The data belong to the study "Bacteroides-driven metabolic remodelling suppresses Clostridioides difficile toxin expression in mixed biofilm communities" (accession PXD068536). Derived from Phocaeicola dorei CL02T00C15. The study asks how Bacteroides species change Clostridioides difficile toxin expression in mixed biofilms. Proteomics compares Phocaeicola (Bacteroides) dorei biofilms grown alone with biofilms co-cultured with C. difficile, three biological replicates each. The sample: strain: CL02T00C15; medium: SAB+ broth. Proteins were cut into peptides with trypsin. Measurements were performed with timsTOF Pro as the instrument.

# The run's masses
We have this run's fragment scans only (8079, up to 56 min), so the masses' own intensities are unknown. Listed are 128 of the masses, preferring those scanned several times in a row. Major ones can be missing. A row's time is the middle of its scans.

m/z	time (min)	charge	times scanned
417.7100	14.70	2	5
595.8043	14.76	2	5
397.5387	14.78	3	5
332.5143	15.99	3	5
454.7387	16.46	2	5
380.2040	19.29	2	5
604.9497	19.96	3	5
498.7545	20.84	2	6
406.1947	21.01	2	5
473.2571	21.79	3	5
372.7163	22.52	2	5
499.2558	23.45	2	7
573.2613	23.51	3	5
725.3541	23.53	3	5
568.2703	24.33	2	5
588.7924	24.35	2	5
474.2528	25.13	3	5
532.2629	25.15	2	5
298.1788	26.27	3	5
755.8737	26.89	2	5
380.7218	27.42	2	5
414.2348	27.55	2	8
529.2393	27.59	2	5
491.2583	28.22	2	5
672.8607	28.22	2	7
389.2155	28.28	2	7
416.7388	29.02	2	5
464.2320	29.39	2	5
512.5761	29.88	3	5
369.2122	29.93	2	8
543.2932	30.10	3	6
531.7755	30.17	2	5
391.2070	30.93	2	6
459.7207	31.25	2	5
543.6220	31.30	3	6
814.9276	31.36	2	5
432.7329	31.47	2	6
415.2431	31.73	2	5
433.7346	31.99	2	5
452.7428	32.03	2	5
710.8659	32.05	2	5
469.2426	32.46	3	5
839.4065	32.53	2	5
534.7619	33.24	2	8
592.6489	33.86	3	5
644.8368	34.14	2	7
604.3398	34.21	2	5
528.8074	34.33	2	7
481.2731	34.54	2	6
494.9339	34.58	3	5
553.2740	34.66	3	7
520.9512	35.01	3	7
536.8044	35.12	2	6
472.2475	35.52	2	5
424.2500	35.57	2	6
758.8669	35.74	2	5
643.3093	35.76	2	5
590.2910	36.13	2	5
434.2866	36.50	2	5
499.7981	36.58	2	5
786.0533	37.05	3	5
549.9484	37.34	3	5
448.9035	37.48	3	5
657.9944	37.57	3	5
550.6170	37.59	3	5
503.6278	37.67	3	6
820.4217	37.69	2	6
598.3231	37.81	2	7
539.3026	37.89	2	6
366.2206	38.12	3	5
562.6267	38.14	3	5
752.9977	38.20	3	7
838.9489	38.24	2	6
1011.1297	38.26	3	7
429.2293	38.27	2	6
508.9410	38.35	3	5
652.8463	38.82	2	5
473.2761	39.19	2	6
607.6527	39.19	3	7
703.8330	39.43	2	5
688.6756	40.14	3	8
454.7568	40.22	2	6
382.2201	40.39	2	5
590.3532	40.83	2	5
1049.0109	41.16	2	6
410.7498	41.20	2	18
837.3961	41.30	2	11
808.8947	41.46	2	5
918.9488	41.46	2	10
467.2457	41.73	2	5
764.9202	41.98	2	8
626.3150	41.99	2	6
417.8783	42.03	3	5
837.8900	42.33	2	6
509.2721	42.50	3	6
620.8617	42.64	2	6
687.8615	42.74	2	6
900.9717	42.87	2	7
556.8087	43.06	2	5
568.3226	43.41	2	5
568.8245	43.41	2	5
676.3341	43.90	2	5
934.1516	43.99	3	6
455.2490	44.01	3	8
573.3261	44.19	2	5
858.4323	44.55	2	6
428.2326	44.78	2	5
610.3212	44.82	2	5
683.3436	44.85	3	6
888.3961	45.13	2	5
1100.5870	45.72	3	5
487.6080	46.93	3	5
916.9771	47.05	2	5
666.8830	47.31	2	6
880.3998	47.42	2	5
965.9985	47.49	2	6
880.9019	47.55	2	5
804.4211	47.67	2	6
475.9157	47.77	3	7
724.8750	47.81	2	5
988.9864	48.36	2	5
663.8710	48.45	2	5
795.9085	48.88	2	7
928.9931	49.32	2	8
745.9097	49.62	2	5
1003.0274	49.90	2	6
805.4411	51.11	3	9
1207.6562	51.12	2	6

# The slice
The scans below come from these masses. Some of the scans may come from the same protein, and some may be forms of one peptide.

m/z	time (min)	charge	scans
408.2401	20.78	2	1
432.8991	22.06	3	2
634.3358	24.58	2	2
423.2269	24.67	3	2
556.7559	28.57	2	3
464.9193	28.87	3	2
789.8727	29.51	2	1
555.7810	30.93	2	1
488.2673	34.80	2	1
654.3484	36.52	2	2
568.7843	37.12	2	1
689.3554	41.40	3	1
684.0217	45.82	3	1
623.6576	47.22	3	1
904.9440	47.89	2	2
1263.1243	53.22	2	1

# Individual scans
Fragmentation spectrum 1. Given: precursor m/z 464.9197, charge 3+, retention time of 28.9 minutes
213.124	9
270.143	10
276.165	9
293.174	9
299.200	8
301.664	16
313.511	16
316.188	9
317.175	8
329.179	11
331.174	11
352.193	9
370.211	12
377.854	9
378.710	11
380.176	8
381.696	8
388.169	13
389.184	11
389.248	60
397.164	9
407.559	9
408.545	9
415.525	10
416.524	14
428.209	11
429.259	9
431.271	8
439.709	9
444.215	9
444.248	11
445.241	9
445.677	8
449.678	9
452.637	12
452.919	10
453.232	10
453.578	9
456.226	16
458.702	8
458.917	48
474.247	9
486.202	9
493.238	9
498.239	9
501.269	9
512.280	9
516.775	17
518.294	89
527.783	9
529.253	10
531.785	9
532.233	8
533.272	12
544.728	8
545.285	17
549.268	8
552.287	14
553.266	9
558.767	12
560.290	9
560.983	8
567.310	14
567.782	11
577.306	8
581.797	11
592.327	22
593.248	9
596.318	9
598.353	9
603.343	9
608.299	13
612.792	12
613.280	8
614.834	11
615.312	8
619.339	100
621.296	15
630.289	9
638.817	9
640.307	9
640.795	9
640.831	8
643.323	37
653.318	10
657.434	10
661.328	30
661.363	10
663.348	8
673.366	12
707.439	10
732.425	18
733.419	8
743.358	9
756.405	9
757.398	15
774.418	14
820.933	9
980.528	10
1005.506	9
Annotated peaks: y2 +TR 276.165, y3 +I 389.248, y4 +E 518.294, y5 +T 619.339, y6 +L 732.425, b5 560.290, b6 +T 661.328, b6^2 331.174, b7 +L 774.418, y4-NH3 501.269, y5-NH3^2 301.664, y8-NH3^2 474.247, b6-H2O 643.323, b7-H2O 756.405, b7-NH3 757.398, b7-H2O^2 378.710, prec-H2O^3 458.917, int. TLT 316.188
Suggested sequence: KKGDMTLTEITR (0.98)
From: Alkaline phosphatase (CE91St7_17640, A0A076J593)

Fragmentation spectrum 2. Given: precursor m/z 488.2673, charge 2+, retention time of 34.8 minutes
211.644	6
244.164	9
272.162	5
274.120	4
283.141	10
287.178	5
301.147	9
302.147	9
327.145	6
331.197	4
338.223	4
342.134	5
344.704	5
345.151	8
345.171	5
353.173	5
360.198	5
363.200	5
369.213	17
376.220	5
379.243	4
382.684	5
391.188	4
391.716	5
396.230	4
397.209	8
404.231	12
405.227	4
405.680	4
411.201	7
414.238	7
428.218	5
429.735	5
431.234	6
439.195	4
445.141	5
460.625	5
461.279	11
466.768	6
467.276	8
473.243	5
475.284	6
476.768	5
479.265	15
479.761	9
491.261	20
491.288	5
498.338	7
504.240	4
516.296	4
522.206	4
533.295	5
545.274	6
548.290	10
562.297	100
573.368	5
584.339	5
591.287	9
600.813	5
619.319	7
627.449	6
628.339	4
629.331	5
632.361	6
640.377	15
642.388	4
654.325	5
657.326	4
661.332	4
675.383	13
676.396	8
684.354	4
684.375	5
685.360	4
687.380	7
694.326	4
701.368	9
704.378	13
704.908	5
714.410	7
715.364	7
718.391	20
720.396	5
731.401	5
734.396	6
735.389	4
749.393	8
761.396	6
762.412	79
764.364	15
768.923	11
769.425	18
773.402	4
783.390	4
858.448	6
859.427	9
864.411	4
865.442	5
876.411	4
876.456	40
Annotated peaks: y3 +WAK 404.231, y4 +S 491.261, y5 +A 562.297, y6 +I 675.383, y7 +S 762.412, y8 +N 876.456, b3 +VNS 301.147, b4 +I 414.238, y4-H2O 473.243, y5-NH3 545.274, y8-H2O 858.448, y8-NH3 859.427, y8-H2O^2 429.735, b3-H2O 283.141, b4-H2O 396.230, b4-NH3 397.209, prec-H2O^2 479.265, prec-NH3^2 479.761, int. SIA 272.162, int. SW 274.120
Suggested sequence: VNSIASWAK (0.99)
From: Alkaline phosphatase (CE91St7_17640, A0A076J593)

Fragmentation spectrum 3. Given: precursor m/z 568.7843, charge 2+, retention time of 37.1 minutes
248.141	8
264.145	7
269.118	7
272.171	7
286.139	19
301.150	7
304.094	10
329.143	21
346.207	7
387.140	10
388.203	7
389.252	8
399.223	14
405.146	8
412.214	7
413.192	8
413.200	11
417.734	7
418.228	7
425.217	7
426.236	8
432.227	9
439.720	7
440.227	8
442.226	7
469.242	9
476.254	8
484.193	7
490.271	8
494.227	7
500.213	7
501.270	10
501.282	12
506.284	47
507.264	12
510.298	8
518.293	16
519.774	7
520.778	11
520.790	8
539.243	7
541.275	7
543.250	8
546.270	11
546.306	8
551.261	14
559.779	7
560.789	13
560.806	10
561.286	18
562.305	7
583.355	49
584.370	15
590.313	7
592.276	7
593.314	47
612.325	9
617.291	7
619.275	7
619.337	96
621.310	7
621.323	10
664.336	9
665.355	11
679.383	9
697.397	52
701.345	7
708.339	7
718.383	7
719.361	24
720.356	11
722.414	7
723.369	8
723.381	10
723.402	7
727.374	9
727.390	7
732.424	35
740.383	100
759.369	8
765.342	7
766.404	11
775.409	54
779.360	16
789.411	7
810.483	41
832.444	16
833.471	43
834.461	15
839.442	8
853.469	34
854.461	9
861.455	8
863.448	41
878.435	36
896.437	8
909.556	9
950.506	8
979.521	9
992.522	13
Against scan 1, the neutral mass is about 256.18 Da lighter. The peaks in common include scan 1's y3, y4, y5 and y6. Shifted by that mass: scan 1's b6 to 405.146 (b4 here).
Annotated peaks: y3 +ITR 389.252, y4 +E 518.293, y5 +T 619.337, y6 +L 732.424, y7 +T 833.471, b3 +GDM 304.094, b4 +T 405.146, b6 +LT 619.275, y4-NH3 501.270, b4-H2O 387.140, b5-H2O 500.213, prec-H2O^2 559.779
Suggested sequence: GDMTLTEITR (0.99)
From: Alkaline phosphatase (CE91St7_17640, A0A076J593)

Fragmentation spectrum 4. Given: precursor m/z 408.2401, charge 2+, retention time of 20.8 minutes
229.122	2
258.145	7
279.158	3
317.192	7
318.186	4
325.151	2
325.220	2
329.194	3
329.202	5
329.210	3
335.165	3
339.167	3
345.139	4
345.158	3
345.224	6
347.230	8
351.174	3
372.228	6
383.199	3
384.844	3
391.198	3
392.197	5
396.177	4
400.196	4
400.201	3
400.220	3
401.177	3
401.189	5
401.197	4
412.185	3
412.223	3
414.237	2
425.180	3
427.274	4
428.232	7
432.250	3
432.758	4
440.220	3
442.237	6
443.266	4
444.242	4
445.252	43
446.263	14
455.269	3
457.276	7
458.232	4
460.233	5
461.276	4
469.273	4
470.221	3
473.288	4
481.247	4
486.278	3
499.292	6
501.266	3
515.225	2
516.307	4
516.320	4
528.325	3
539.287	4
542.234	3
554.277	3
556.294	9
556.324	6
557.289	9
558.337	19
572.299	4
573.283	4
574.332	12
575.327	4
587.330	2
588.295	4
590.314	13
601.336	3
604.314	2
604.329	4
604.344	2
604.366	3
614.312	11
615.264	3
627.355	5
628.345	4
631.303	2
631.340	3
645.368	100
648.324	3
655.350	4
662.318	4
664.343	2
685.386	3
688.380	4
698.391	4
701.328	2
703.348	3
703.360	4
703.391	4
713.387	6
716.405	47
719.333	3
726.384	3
Annotated peaks: y3 +AAR 317.192, y4 +Q 445.252, y5 +I 558.337, y6 +S 645.368, y7 +A 716.405, b3 +VAS 258.145, b5 +IQ 499.292, y6-H2O 627.355, y6-NH3 628.345, y7-H2O 698.391, int. ASIQ 400.220
Suggested sequence: VASIQAAR (0.99)
From: starch synthase (GKD17_08860, A0A858XLW6)

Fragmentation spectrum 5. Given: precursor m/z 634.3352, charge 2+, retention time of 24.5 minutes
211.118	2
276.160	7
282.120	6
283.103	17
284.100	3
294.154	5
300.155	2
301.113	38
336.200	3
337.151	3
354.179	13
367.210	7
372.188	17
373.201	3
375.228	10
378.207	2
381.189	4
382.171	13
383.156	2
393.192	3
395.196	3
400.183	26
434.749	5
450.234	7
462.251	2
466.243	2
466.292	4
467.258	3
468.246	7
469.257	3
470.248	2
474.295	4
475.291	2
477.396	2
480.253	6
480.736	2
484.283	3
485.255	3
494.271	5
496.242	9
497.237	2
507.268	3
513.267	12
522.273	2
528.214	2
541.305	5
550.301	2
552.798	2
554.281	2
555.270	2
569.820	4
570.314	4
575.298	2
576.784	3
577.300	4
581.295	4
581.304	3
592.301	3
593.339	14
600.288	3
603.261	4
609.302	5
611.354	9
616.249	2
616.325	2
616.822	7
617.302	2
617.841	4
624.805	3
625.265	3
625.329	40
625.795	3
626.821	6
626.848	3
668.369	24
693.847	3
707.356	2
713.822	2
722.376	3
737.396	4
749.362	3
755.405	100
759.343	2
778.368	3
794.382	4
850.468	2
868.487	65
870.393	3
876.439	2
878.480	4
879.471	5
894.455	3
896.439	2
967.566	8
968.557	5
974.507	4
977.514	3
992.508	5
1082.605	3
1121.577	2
Annotated peaks: y2 +EK 276.160, y3 +V 375.228, y4 +V 474.295, y5 +H 611.354, y6 +G 668.369, y7 +S 755.405, y7^2 378.207, y8 +I 868.487, y8^2 434.749, y9 +V 967.566, y9^2 484.283, y10^2 +N 541.305, y11^2 +G 569.820, b3 +EGN 301.113, b4 +V 400.183, b5 +I 513.267, b6 +S 600.288, b8 +GH 794.382, b10 +VV 992.508, b11 +E 1121.577, y5-H2O 593.339, y7-H2O 737.396, y8-H2O 850.468, b3-H2O 283.103, b4-H2O 382.171, b4-NH3 383.156, b5-NH3 496.242, b10-H2O 974.507, a4 372.188, prec-H2O^2 625.329, int. SGH 282.120, int. GHV 294.154, int. SGHV 381.189
Suggested sequence: EGNVISGHVVEK (0.99)
From: TonB-dependent receptor (QNN11_10990, A0AA95HY19)

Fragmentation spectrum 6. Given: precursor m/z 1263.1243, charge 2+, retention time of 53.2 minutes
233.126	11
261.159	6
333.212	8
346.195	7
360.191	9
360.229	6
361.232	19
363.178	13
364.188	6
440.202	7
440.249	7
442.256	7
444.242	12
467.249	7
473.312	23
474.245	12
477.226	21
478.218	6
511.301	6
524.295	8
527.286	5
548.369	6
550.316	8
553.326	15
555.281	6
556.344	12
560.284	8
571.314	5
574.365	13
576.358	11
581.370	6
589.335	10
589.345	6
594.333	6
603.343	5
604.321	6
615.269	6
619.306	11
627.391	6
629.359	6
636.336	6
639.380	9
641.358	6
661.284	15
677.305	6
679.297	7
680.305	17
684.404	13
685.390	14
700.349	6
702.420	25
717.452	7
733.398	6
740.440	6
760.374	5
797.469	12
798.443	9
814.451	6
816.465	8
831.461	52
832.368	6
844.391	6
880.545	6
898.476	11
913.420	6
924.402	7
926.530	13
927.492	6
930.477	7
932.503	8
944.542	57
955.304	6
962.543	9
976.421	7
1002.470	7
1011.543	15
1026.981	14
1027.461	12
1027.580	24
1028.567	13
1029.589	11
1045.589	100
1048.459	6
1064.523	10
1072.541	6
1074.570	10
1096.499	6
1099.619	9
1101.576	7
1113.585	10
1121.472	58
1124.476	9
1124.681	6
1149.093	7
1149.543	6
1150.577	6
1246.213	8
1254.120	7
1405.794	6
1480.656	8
Annotated peaks: y3 +MGR 363.178, y4 +N 477.226, y6 +MA 679.297, y10 1121.472, y13 +PYV 1480.656, y18^2 1026.981, b3 +VLF 360.229, b4 +I 473.312, b5 +T 574.365, b6 +Q 702.420, b7 +E 831.461, b8 +I 944.542, b9 +T 1045.589, b5-H2O 556.344, b6-H2O 684.404, b6-NH3 685.390, b7-NH3 814.451, b8-H2O 926.530, b9-H2O 1027.580, b9-NH3 1028.567, prec-H2O^2 1254.120, int. LF 261.159, int. PYV 360.191
Suggested sequence: VLFITQEITPYVPESEMANMGR (0.99)
From: starch synthase (GKD17_08860, A0A858XLW6)

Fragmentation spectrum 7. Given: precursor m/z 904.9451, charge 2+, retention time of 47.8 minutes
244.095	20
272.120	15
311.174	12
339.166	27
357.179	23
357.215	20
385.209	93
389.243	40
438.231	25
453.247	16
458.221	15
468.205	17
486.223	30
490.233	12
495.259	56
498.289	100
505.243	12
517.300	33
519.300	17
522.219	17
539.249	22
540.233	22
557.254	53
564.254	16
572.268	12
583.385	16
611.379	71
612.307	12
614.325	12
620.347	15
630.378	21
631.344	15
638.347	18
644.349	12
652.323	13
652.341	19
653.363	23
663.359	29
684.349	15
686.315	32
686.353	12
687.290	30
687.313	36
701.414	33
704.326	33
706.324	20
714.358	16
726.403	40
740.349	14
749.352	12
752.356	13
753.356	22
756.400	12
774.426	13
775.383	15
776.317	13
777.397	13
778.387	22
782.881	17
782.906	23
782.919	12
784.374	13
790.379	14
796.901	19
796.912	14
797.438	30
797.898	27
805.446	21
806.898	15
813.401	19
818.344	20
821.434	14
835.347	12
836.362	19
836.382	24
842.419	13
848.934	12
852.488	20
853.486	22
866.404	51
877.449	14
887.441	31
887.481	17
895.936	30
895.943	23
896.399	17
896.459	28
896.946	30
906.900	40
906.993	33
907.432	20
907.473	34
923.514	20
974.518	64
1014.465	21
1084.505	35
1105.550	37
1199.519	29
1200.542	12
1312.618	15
Annotated peaks: y3 +IEK 389.243, y4 +Q 517.300, y5 +L 630.378, y6 +A 701.414, y8 +DA 887.481, y9 +S 974.518, y10 +M 1105.550, b3 +ELN 357.179, b4 +E 486.223, b5 +A 557.254, b6 +F 704.326, b3-H2O 339.166, b4-H2O 468.205, b5-H2O 539.249, b5-NH3 540.233, b6-H2O 686.315, b6-NH3 687.290, b7-NH3 818.344, prec-H2O^2 895.936
Suggested sequence: ELNEAFMSDAALQIEK (0.99)
From: Histone H1 (CE91St7_31590, A0A076J7J6)
Likely interfering peptide: LAAEIIDAFNEQGGAYK, 2+, precursor 905.45. Ions: b4 385.209, y5 495.259, b5 498.289, b6 611.379, b7 726.403, y7 752.356, b8 797.438, y8 866.404, y10 1084.505, y12 1312.618

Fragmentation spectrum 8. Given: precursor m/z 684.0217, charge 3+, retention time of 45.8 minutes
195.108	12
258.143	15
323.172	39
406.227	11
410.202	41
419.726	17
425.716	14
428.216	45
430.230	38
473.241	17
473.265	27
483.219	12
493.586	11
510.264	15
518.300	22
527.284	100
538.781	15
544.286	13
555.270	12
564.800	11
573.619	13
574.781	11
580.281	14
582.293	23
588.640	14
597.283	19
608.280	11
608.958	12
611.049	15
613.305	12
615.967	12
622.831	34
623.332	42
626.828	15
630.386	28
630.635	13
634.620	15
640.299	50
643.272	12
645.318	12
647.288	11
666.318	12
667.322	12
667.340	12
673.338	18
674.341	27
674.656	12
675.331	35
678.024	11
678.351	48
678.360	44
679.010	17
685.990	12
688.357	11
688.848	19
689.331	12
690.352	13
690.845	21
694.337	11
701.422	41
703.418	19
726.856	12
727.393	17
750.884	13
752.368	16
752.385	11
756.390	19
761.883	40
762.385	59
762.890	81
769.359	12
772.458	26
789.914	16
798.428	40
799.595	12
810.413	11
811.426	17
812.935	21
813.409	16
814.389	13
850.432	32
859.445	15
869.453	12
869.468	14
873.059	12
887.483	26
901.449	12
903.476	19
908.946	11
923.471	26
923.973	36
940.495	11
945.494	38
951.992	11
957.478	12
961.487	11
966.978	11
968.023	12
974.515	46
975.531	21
Against scan 7, this peptide measures about 241.17 Da heavier. Recurring here: that scan's y5, y6, y8 and y9. Shifted by that mass: that scan's b4 to 727.393 (b6 here), b5 to 798.428 (b7 here), b6 to 945.494 (b8 here).
Annotated peaks: y5 630.386, y6 +A 701.422, y7 +A 772.458, y8 +D 887.483, y9 +S 974.515, y11^2 +FM 626.828, y13^2 +EA 726.856, b6 727.393, b7 +A 798.428, b8 +F 945.494, b8^2 473.265, b9^2 +M 538.781, b10^2 +S 582.293, b12^2 +DA 675.331, y2-H2O 258.143, y8-H2O 869.468, y9-NH3 957.478, y10-H2O^2 544.286, b12-H2O^2 666.318, prec-H2O^3 678.024, prec-NH3^3 678.351, int. LNEA 428.216
Suggested sequence: IKELNEAFMSDAALQIEK (0.99)
From: Histone H1 (CE91St7_31590, A0A076J7J6)

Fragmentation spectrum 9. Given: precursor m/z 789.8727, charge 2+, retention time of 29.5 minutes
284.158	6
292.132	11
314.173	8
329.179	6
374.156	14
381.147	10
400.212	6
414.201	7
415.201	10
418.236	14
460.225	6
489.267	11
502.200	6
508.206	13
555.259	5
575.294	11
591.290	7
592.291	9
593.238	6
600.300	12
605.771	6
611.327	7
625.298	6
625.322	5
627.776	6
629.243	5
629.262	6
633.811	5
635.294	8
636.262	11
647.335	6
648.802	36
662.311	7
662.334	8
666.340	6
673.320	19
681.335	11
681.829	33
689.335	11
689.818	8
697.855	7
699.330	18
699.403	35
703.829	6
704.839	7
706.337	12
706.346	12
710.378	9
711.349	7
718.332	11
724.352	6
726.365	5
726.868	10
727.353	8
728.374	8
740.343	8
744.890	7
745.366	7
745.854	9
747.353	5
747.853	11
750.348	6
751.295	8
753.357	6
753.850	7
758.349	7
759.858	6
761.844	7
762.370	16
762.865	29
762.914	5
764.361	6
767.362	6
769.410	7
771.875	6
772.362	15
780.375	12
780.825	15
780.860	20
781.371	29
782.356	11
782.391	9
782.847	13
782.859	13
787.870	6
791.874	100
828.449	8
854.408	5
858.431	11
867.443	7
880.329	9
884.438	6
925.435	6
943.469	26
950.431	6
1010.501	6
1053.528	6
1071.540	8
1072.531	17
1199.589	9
Annotated peaks: y4 418.236, y5 +A 489.267, y7 +PL 699.403, y8 +E 828.449, y9 +D 943.469, y10 +Q 1071.540, y11 +Q 1199.589, y11^2 600.300, y12^2 +Y 681.829, b4 508.206, b5 +Q 636.262, b6 +D 751.295, b7 +E 880.329, y3-H2O 329.179, y4-H2O 400.212, y10-H2O 1053.528, y11-H2O^2 591.290, y12-NH3^2 673.320, prec-H2O^2 780.860
Suggested sequence: SEYQQDEPLAAEAK (0.99)
From: Alkaline phosphatase (CE91St7_17640, A0A076J593)

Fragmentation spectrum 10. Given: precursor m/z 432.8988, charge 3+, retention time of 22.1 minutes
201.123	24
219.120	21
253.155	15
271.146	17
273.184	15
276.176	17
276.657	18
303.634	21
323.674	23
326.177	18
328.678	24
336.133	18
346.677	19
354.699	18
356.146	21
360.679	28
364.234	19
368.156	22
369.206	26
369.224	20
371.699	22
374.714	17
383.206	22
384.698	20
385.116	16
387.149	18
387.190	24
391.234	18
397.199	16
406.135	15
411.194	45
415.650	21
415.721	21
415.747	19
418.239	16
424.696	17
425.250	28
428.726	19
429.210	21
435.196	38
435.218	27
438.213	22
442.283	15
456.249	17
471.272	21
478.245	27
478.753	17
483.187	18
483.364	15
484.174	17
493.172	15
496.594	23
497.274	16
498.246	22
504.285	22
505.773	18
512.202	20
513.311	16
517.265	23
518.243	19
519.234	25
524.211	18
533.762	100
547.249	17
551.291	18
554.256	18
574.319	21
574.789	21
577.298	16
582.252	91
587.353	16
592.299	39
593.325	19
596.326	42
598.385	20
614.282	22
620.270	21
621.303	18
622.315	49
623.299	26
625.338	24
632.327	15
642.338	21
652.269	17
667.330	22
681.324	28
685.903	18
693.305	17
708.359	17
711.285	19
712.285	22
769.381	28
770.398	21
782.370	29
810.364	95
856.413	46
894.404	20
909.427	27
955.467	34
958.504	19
Annotated peaks: no ion series assigned
Suggested sequence: unidentified

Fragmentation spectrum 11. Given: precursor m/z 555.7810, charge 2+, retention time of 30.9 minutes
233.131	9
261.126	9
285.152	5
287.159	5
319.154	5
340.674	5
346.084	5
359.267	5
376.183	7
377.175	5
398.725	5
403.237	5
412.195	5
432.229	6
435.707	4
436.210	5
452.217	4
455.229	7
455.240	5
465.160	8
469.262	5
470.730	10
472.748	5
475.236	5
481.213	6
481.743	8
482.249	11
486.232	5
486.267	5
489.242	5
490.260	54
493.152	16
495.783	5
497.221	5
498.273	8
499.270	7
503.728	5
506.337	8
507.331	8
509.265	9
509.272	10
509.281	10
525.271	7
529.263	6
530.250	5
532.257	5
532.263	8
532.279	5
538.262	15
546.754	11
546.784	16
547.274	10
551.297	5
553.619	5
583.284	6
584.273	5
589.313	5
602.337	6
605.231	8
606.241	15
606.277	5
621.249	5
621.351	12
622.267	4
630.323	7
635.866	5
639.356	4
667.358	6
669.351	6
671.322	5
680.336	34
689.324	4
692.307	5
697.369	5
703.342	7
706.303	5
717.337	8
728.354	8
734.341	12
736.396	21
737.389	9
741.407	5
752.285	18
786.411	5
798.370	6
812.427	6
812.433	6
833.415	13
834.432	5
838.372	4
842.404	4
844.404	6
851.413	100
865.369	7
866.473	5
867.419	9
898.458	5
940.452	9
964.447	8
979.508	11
Annotated peaks: y3 +IVK 359.267, y4 +F 506.337, y5 +D 621.351, y6 +D 736.396, y7 +D 851.413, y8 +K 979.508, y8^2 490.260, b5 605.231, b6 +F 752.285, b7 +I 865.369, b8 +V 964.447, y7-H2O 833.415, y8-NH3^2 481.743, prec-H2O^2 546.784, prec-NH3^2 547.274
Suggested sequence: MKDDDFIVK (0.99)
From: Phospho-sugar mutase (FSA04_18895, A0A5C6KV42)

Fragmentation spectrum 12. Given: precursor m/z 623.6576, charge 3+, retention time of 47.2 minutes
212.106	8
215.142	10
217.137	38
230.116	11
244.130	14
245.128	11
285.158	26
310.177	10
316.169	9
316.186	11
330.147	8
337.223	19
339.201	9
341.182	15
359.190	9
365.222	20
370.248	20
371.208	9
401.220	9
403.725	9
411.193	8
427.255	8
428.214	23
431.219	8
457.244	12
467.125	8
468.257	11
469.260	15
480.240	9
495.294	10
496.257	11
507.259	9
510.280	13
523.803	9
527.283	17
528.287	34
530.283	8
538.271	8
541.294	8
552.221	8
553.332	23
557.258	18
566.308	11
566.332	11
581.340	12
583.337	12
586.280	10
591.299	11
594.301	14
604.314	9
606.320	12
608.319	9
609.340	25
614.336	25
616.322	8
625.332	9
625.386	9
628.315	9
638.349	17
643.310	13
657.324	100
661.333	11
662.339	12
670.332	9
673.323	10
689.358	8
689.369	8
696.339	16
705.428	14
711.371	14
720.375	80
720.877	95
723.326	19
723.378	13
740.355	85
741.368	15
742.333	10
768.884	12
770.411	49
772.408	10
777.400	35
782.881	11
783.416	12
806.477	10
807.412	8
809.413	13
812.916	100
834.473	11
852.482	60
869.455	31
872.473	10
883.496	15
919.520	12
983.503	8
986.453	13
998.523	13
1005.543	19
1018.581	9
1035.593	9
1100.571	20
Annotated peaks: y2 +YK 310.177, y3 +F 457.244, y4 +A 528.287, y5 +E 657.324, y6 +I 770.411, y7 +L 883.496, y8 +D 998.523, y10^2 +KT 614.336, y12^2 +PD 720.375, y13^2 +N 777.400, y14^2 +A 812.916, y15^2 +L 869.455, b2 +ML 245.128, b3 +A 316.169, b9 986.453, y12-H2O^2 711.371, y13-NH3^2 768.884, b12-H2O^2 662.339, a2 217.137, int. PDK 341.182, int. LIEA 427.255, int. PDKTD 557.258, y12^2 13C 720.877
Suggested sequence: MLANPDKTDLIEAFYK (0.99)
From: Phospho-sugar mutase (FSA04_18895, A0A5C6KV42)

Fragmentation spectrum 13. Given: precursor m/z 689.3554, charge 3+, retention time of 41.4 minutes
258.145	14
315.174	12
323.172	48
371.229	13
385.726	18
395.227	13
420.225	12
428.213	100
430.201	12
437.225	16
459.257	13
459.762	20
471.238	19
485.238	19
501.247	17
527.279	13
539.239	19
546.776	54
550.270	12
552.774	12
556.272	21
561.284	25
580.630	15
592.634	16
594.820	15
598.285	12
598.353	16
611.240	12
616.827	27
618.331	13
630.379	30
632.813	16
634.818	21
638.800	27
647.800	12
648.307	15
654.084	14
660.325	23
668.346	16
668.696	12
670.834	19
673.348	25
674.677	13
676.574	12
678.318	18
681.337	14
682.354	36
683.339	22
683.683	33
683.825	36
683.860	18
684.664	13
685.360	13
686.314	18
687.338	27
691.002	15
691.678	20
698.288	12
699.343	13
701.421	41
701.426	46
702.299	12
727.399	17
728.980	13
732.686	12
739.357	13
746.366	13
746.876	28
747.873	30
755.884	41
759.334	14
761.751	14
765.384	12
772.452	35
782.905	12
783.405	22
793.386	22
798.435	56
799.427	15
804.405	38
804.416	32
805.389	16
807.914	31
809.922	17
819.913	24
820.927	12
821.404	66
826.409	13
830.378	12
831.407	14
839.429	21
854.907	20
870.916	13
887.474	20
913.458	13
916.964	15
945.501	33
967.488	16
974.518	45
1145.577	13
Against scan 8, the neutral mass is about 16.00 Da heavier. The peaks in common include that scan's b6, b7, b8, y5, y6, y7, y8 and y9. Moved by the same mass, divided by the ion's charge: that scan's b9^2 to 546.776, y11^2 to 634.818.
Annotated peaks: y5 630.379, y6 +A 701.421, y7 +A 772.452, y8 +D 887.474, y9 +S 974.518, y10^2 +M[+15.9949] 561.284, y11^2 +F 634.818, b3 +IKE 371.229, b5 +LN 598.353, b6 +E 727.399, b7 +A 798.435, b8 +F 945.501, b9^2 +M[+15.9949] 546.776, b11^2 +SD 647.800, y2-H2O 258.145, y10-NH3^2 552.774, b11-H2O^2 638.800, prec-H2O^3 683.339, prec-NH3^3 683.683, int. LNEA 428.213, b11^2 13C 648.307
Suggested sequence: IKELNEAFM[+15.9949]SDAALQIEK (0.99)
From: Histone H1 (CE91St7_31590, A0A076J7J6)

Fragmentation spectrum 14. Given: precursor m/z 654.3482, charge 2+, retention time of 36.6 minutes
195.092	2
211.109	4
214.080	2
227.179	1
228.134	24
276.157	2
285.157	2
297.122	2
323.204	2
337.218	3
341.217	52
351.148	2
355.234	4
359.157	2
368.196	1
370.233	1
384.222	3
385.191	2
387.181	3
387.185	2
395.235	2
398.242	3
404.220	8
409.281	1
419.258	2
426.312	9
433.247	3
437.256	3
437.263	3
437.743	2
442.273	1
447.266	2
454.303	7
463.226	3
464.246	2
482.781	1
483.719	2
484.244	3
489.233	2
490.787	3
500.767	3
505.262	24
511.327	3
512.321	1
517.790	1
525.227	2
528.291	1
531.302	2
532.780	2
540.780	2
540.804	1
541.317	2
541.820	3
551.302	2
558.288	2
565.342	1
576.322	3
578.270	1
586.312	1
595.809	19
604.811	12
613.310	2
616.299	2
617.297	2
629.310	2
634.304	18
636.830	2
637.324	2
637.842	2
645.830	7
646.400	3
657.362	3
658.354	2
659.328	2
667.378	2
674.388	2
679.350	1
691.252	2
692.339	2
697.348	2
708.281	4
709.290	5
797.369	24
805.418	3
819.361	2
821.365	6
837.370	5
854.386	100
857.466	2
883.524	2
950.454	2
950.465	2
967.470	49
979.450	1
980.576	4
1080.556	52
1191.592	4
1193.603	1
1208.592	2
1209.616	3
Annotated peaks: y2 +EK 276.157, y3 +Q 404.220, y4 +T 505.262, y5 +E 634.304, y6 +Y 797.369, y7 +G 854.386, y8 +L 967.470, y8^2 484.244, y9 +L 1080.556, y9^2 540.780, y10^2 +Q 604.811, b2 +VQ 228.134, b3 +L 341.217, b4 +L 454.303, b5 +G 511.327, b6 +Y 674.388, y3-NH3 387.185, y5-H2O 616.299, y7-NH3 837.370, y8-NH3 950.454, y10-NH3 1191.592, y10-H2O^2 595.809, b2-NH3 211.109, b3-H2O 323.204, b6-NH3 657.362, prec-NH3^2 645.830, int. QLL 355.234, int. ETQ 359.157
Suggested sequence: VQLLGYETQEK (0.99)
From: TonB-dependent receptor (QNN11_10990, A0AA95HY19)

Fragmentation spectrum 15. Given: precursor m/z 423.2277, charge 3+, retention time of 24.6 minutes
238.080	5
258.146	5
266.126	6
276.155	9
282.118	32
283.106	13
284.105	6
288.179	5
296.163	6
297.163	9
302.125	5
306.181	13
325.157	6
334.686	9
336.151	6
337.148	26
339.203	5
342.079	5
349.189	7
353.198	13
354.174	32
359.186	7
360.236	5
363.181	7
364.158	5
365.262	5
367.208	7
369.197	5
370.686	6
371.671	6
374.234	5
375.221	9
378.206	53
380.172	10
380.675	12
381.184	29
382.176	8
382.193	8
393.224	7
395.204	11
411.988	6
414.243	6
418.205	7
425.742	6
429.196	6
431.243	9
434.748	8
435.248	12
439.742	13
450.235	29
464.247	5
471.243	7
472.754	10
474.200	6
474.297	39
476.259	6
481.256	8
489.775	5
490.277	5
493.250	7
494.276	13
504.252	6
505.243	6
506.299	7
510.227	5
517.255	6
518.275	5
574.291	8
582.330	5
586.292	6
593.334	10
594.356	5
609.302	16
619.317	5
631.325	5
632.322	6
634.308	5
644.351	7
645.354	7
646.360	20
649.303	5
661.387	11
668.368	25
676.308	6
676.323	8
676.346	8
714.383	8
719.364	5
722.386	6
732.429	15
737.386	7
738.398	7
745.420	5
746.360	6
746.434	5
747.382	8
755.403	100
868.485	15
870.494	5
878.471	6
Same neutral mass as scan 5, in a different charge state and at about the same time. Shared peaks include scan 5's y2, y3, y4, y6, y7, y7^2, y8 and y8^2.
Annotated peaks: y2 +EK 276.155, y3 +V 375.221, y4 +V 474.297, y5^2 +H 306.181, y6 +G 668.368, y6^2 334.686, y7 +S 755.403, y7^2 378.206, y8 +I 868.485, y8^2 434.748, y2-H2O 258.146, y5-H2O 593.334, y7-H2O 737.386, y7-H2O^2 369.197, y8-H2O^2 425.742, b3-H2O 283.106, b4-H2O 382.176, int. SGH 282.118, int. SGHV 381.184, int. GHVV 393.224, int. ISGH 395.204
Suggested sequence: EGNVISGHVVEK (0.99)
From: TonB-dependent receptor (QNN11_10990, A0AA95HY19)

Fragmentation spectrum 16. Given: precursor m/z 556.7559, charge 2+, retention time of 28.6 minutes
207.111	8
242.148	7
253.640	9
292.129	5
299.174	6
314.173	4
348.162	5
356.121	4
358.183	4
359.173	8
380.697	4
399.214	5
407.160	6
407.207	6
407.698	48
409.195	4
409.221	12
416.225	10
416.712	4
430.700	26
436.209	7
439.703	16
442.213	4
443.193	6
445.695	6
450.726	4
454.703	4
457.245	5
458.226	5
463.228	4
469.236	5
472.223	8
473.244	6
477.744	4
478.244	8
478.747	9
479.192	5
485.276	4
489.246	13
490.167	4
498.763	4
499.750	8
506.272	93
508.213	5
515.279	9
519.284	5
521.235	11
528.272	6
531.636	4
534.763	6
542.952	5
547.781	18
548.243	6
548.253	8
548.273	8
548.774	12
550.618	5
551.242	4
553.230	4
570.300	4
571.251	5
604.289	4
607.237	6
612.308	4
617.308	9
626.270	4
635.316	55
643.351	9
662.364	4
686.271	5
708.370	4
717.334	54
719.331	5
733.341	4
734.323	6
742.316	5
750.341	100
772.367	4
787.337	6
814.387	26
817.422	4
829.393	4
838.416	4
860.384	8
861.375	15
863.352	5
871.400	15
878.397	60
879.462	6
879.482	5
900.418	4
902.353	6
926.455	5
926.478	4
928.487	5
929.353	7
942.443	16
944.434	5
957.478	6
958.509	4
Annotated peaks: y3 +SFR 409.221, y4 +P 506.272, y4^2 253.640, y5 +E 635.316, y6 +D 750.341, y7 +Q 878.397, y7^2 439.703, y8^2 +Y 521.235, b5 607.237, y4-NH3 489.246, y5-H2O 617.308, y7-H2O 860.384, y7-NH3 861.375, y7-H2O^2 430.700, a2 207.111, prec-NH3^2 548.243, int. YQ 292.129
Suggested sequence: AYQDEPSFR (0.99)
From: starch synthase (GKD17_08860, A0A858XLW6)

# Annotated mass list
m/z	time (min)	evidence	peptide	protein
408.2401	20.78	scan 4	VASIQAAR	starch synthase (A0A858XLW6)
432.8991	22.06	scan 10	unassigned	-
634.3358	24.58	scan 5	EGNVISGHVVEK	TonB-dependent receptor (A0AA95HY19)
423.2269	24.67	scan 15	EGNVISGHVVEK	TonB-dependent receptor (A0AA95HY19)
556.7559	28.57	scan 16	AYQDEPSFR	starch synthase (A0A858XLW6)
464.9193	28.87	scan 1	KKGDMTLTEITR	Alkaline phosphatase (A0A076J593)
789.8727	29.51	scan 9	SEYQQDEPLAAEAK	Alkaline phosphatase (A0A076J593)
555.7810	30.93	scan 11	MKDDDFIVK	Phospho-sugar mutase (A0A5C6KV42)
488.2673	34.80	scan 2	VNSIASWAK	Alkaline phosphatase (A0A076J593)
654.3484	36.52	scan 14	VQLLGYETQEK	TonB-dependent receptor (A0AA95HY19)
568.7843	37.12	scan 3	GDMTLTEITR	Alkaline phosphatase (A0A076J593)
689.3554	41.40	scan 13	IKELNEAFM[+15.9949]SDAALQIEK	Histone H1 (A0A076J7J6)
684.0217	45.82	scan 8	IKELNEAFMSDAALQIEK	Histone H1 (A0A076J7J6)
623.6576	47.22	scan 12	MLANPDKTDLIEAFYK	Phospho-sugar mutase (A0A5C6KV42)
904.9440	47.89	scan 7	ELNEAFMSDAALQIEK	Histone H1 (A0A076J7J6)
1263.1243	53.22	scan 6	VLFITQEITPYVPESEMANMGR	starch synthase (A0A858XLW6)

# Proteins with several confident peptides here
- Scans 1, 2, 3 and 9: 4 peptides of Alkaline phosphatase (CE91St7_17640, A0A076J593). These scans cover residues 109-117, 234-245 and 404-417 of its 472 residues.
- Scans 4, 6 and 16: 3 peptides of starch synthase (GKD17_08860, A0A858XLW6). These scans cover residues 6-27, 81-88 and 159-167 of its 274 residues.
- Scans 5, 14 and 15: 2 peptides of TonB-dependent receptor (QNN11_10990, A0AA95HY19). These scans cover residues 29-40 and 82-92 of its 777 residues.
- Scans 7, 8 and 13: 2 peptides of Histone H1 (CE91St7_31590, A0A076J7J6). These scans cover residues 8-25 of its 57 residues.
- Scans 11 and 12: 2 peptides of Phospho-sugar mutase (FSA04_18895, A0A5C6KV42). These scans cover residues 33-48 and 350-358 of its 581 residues.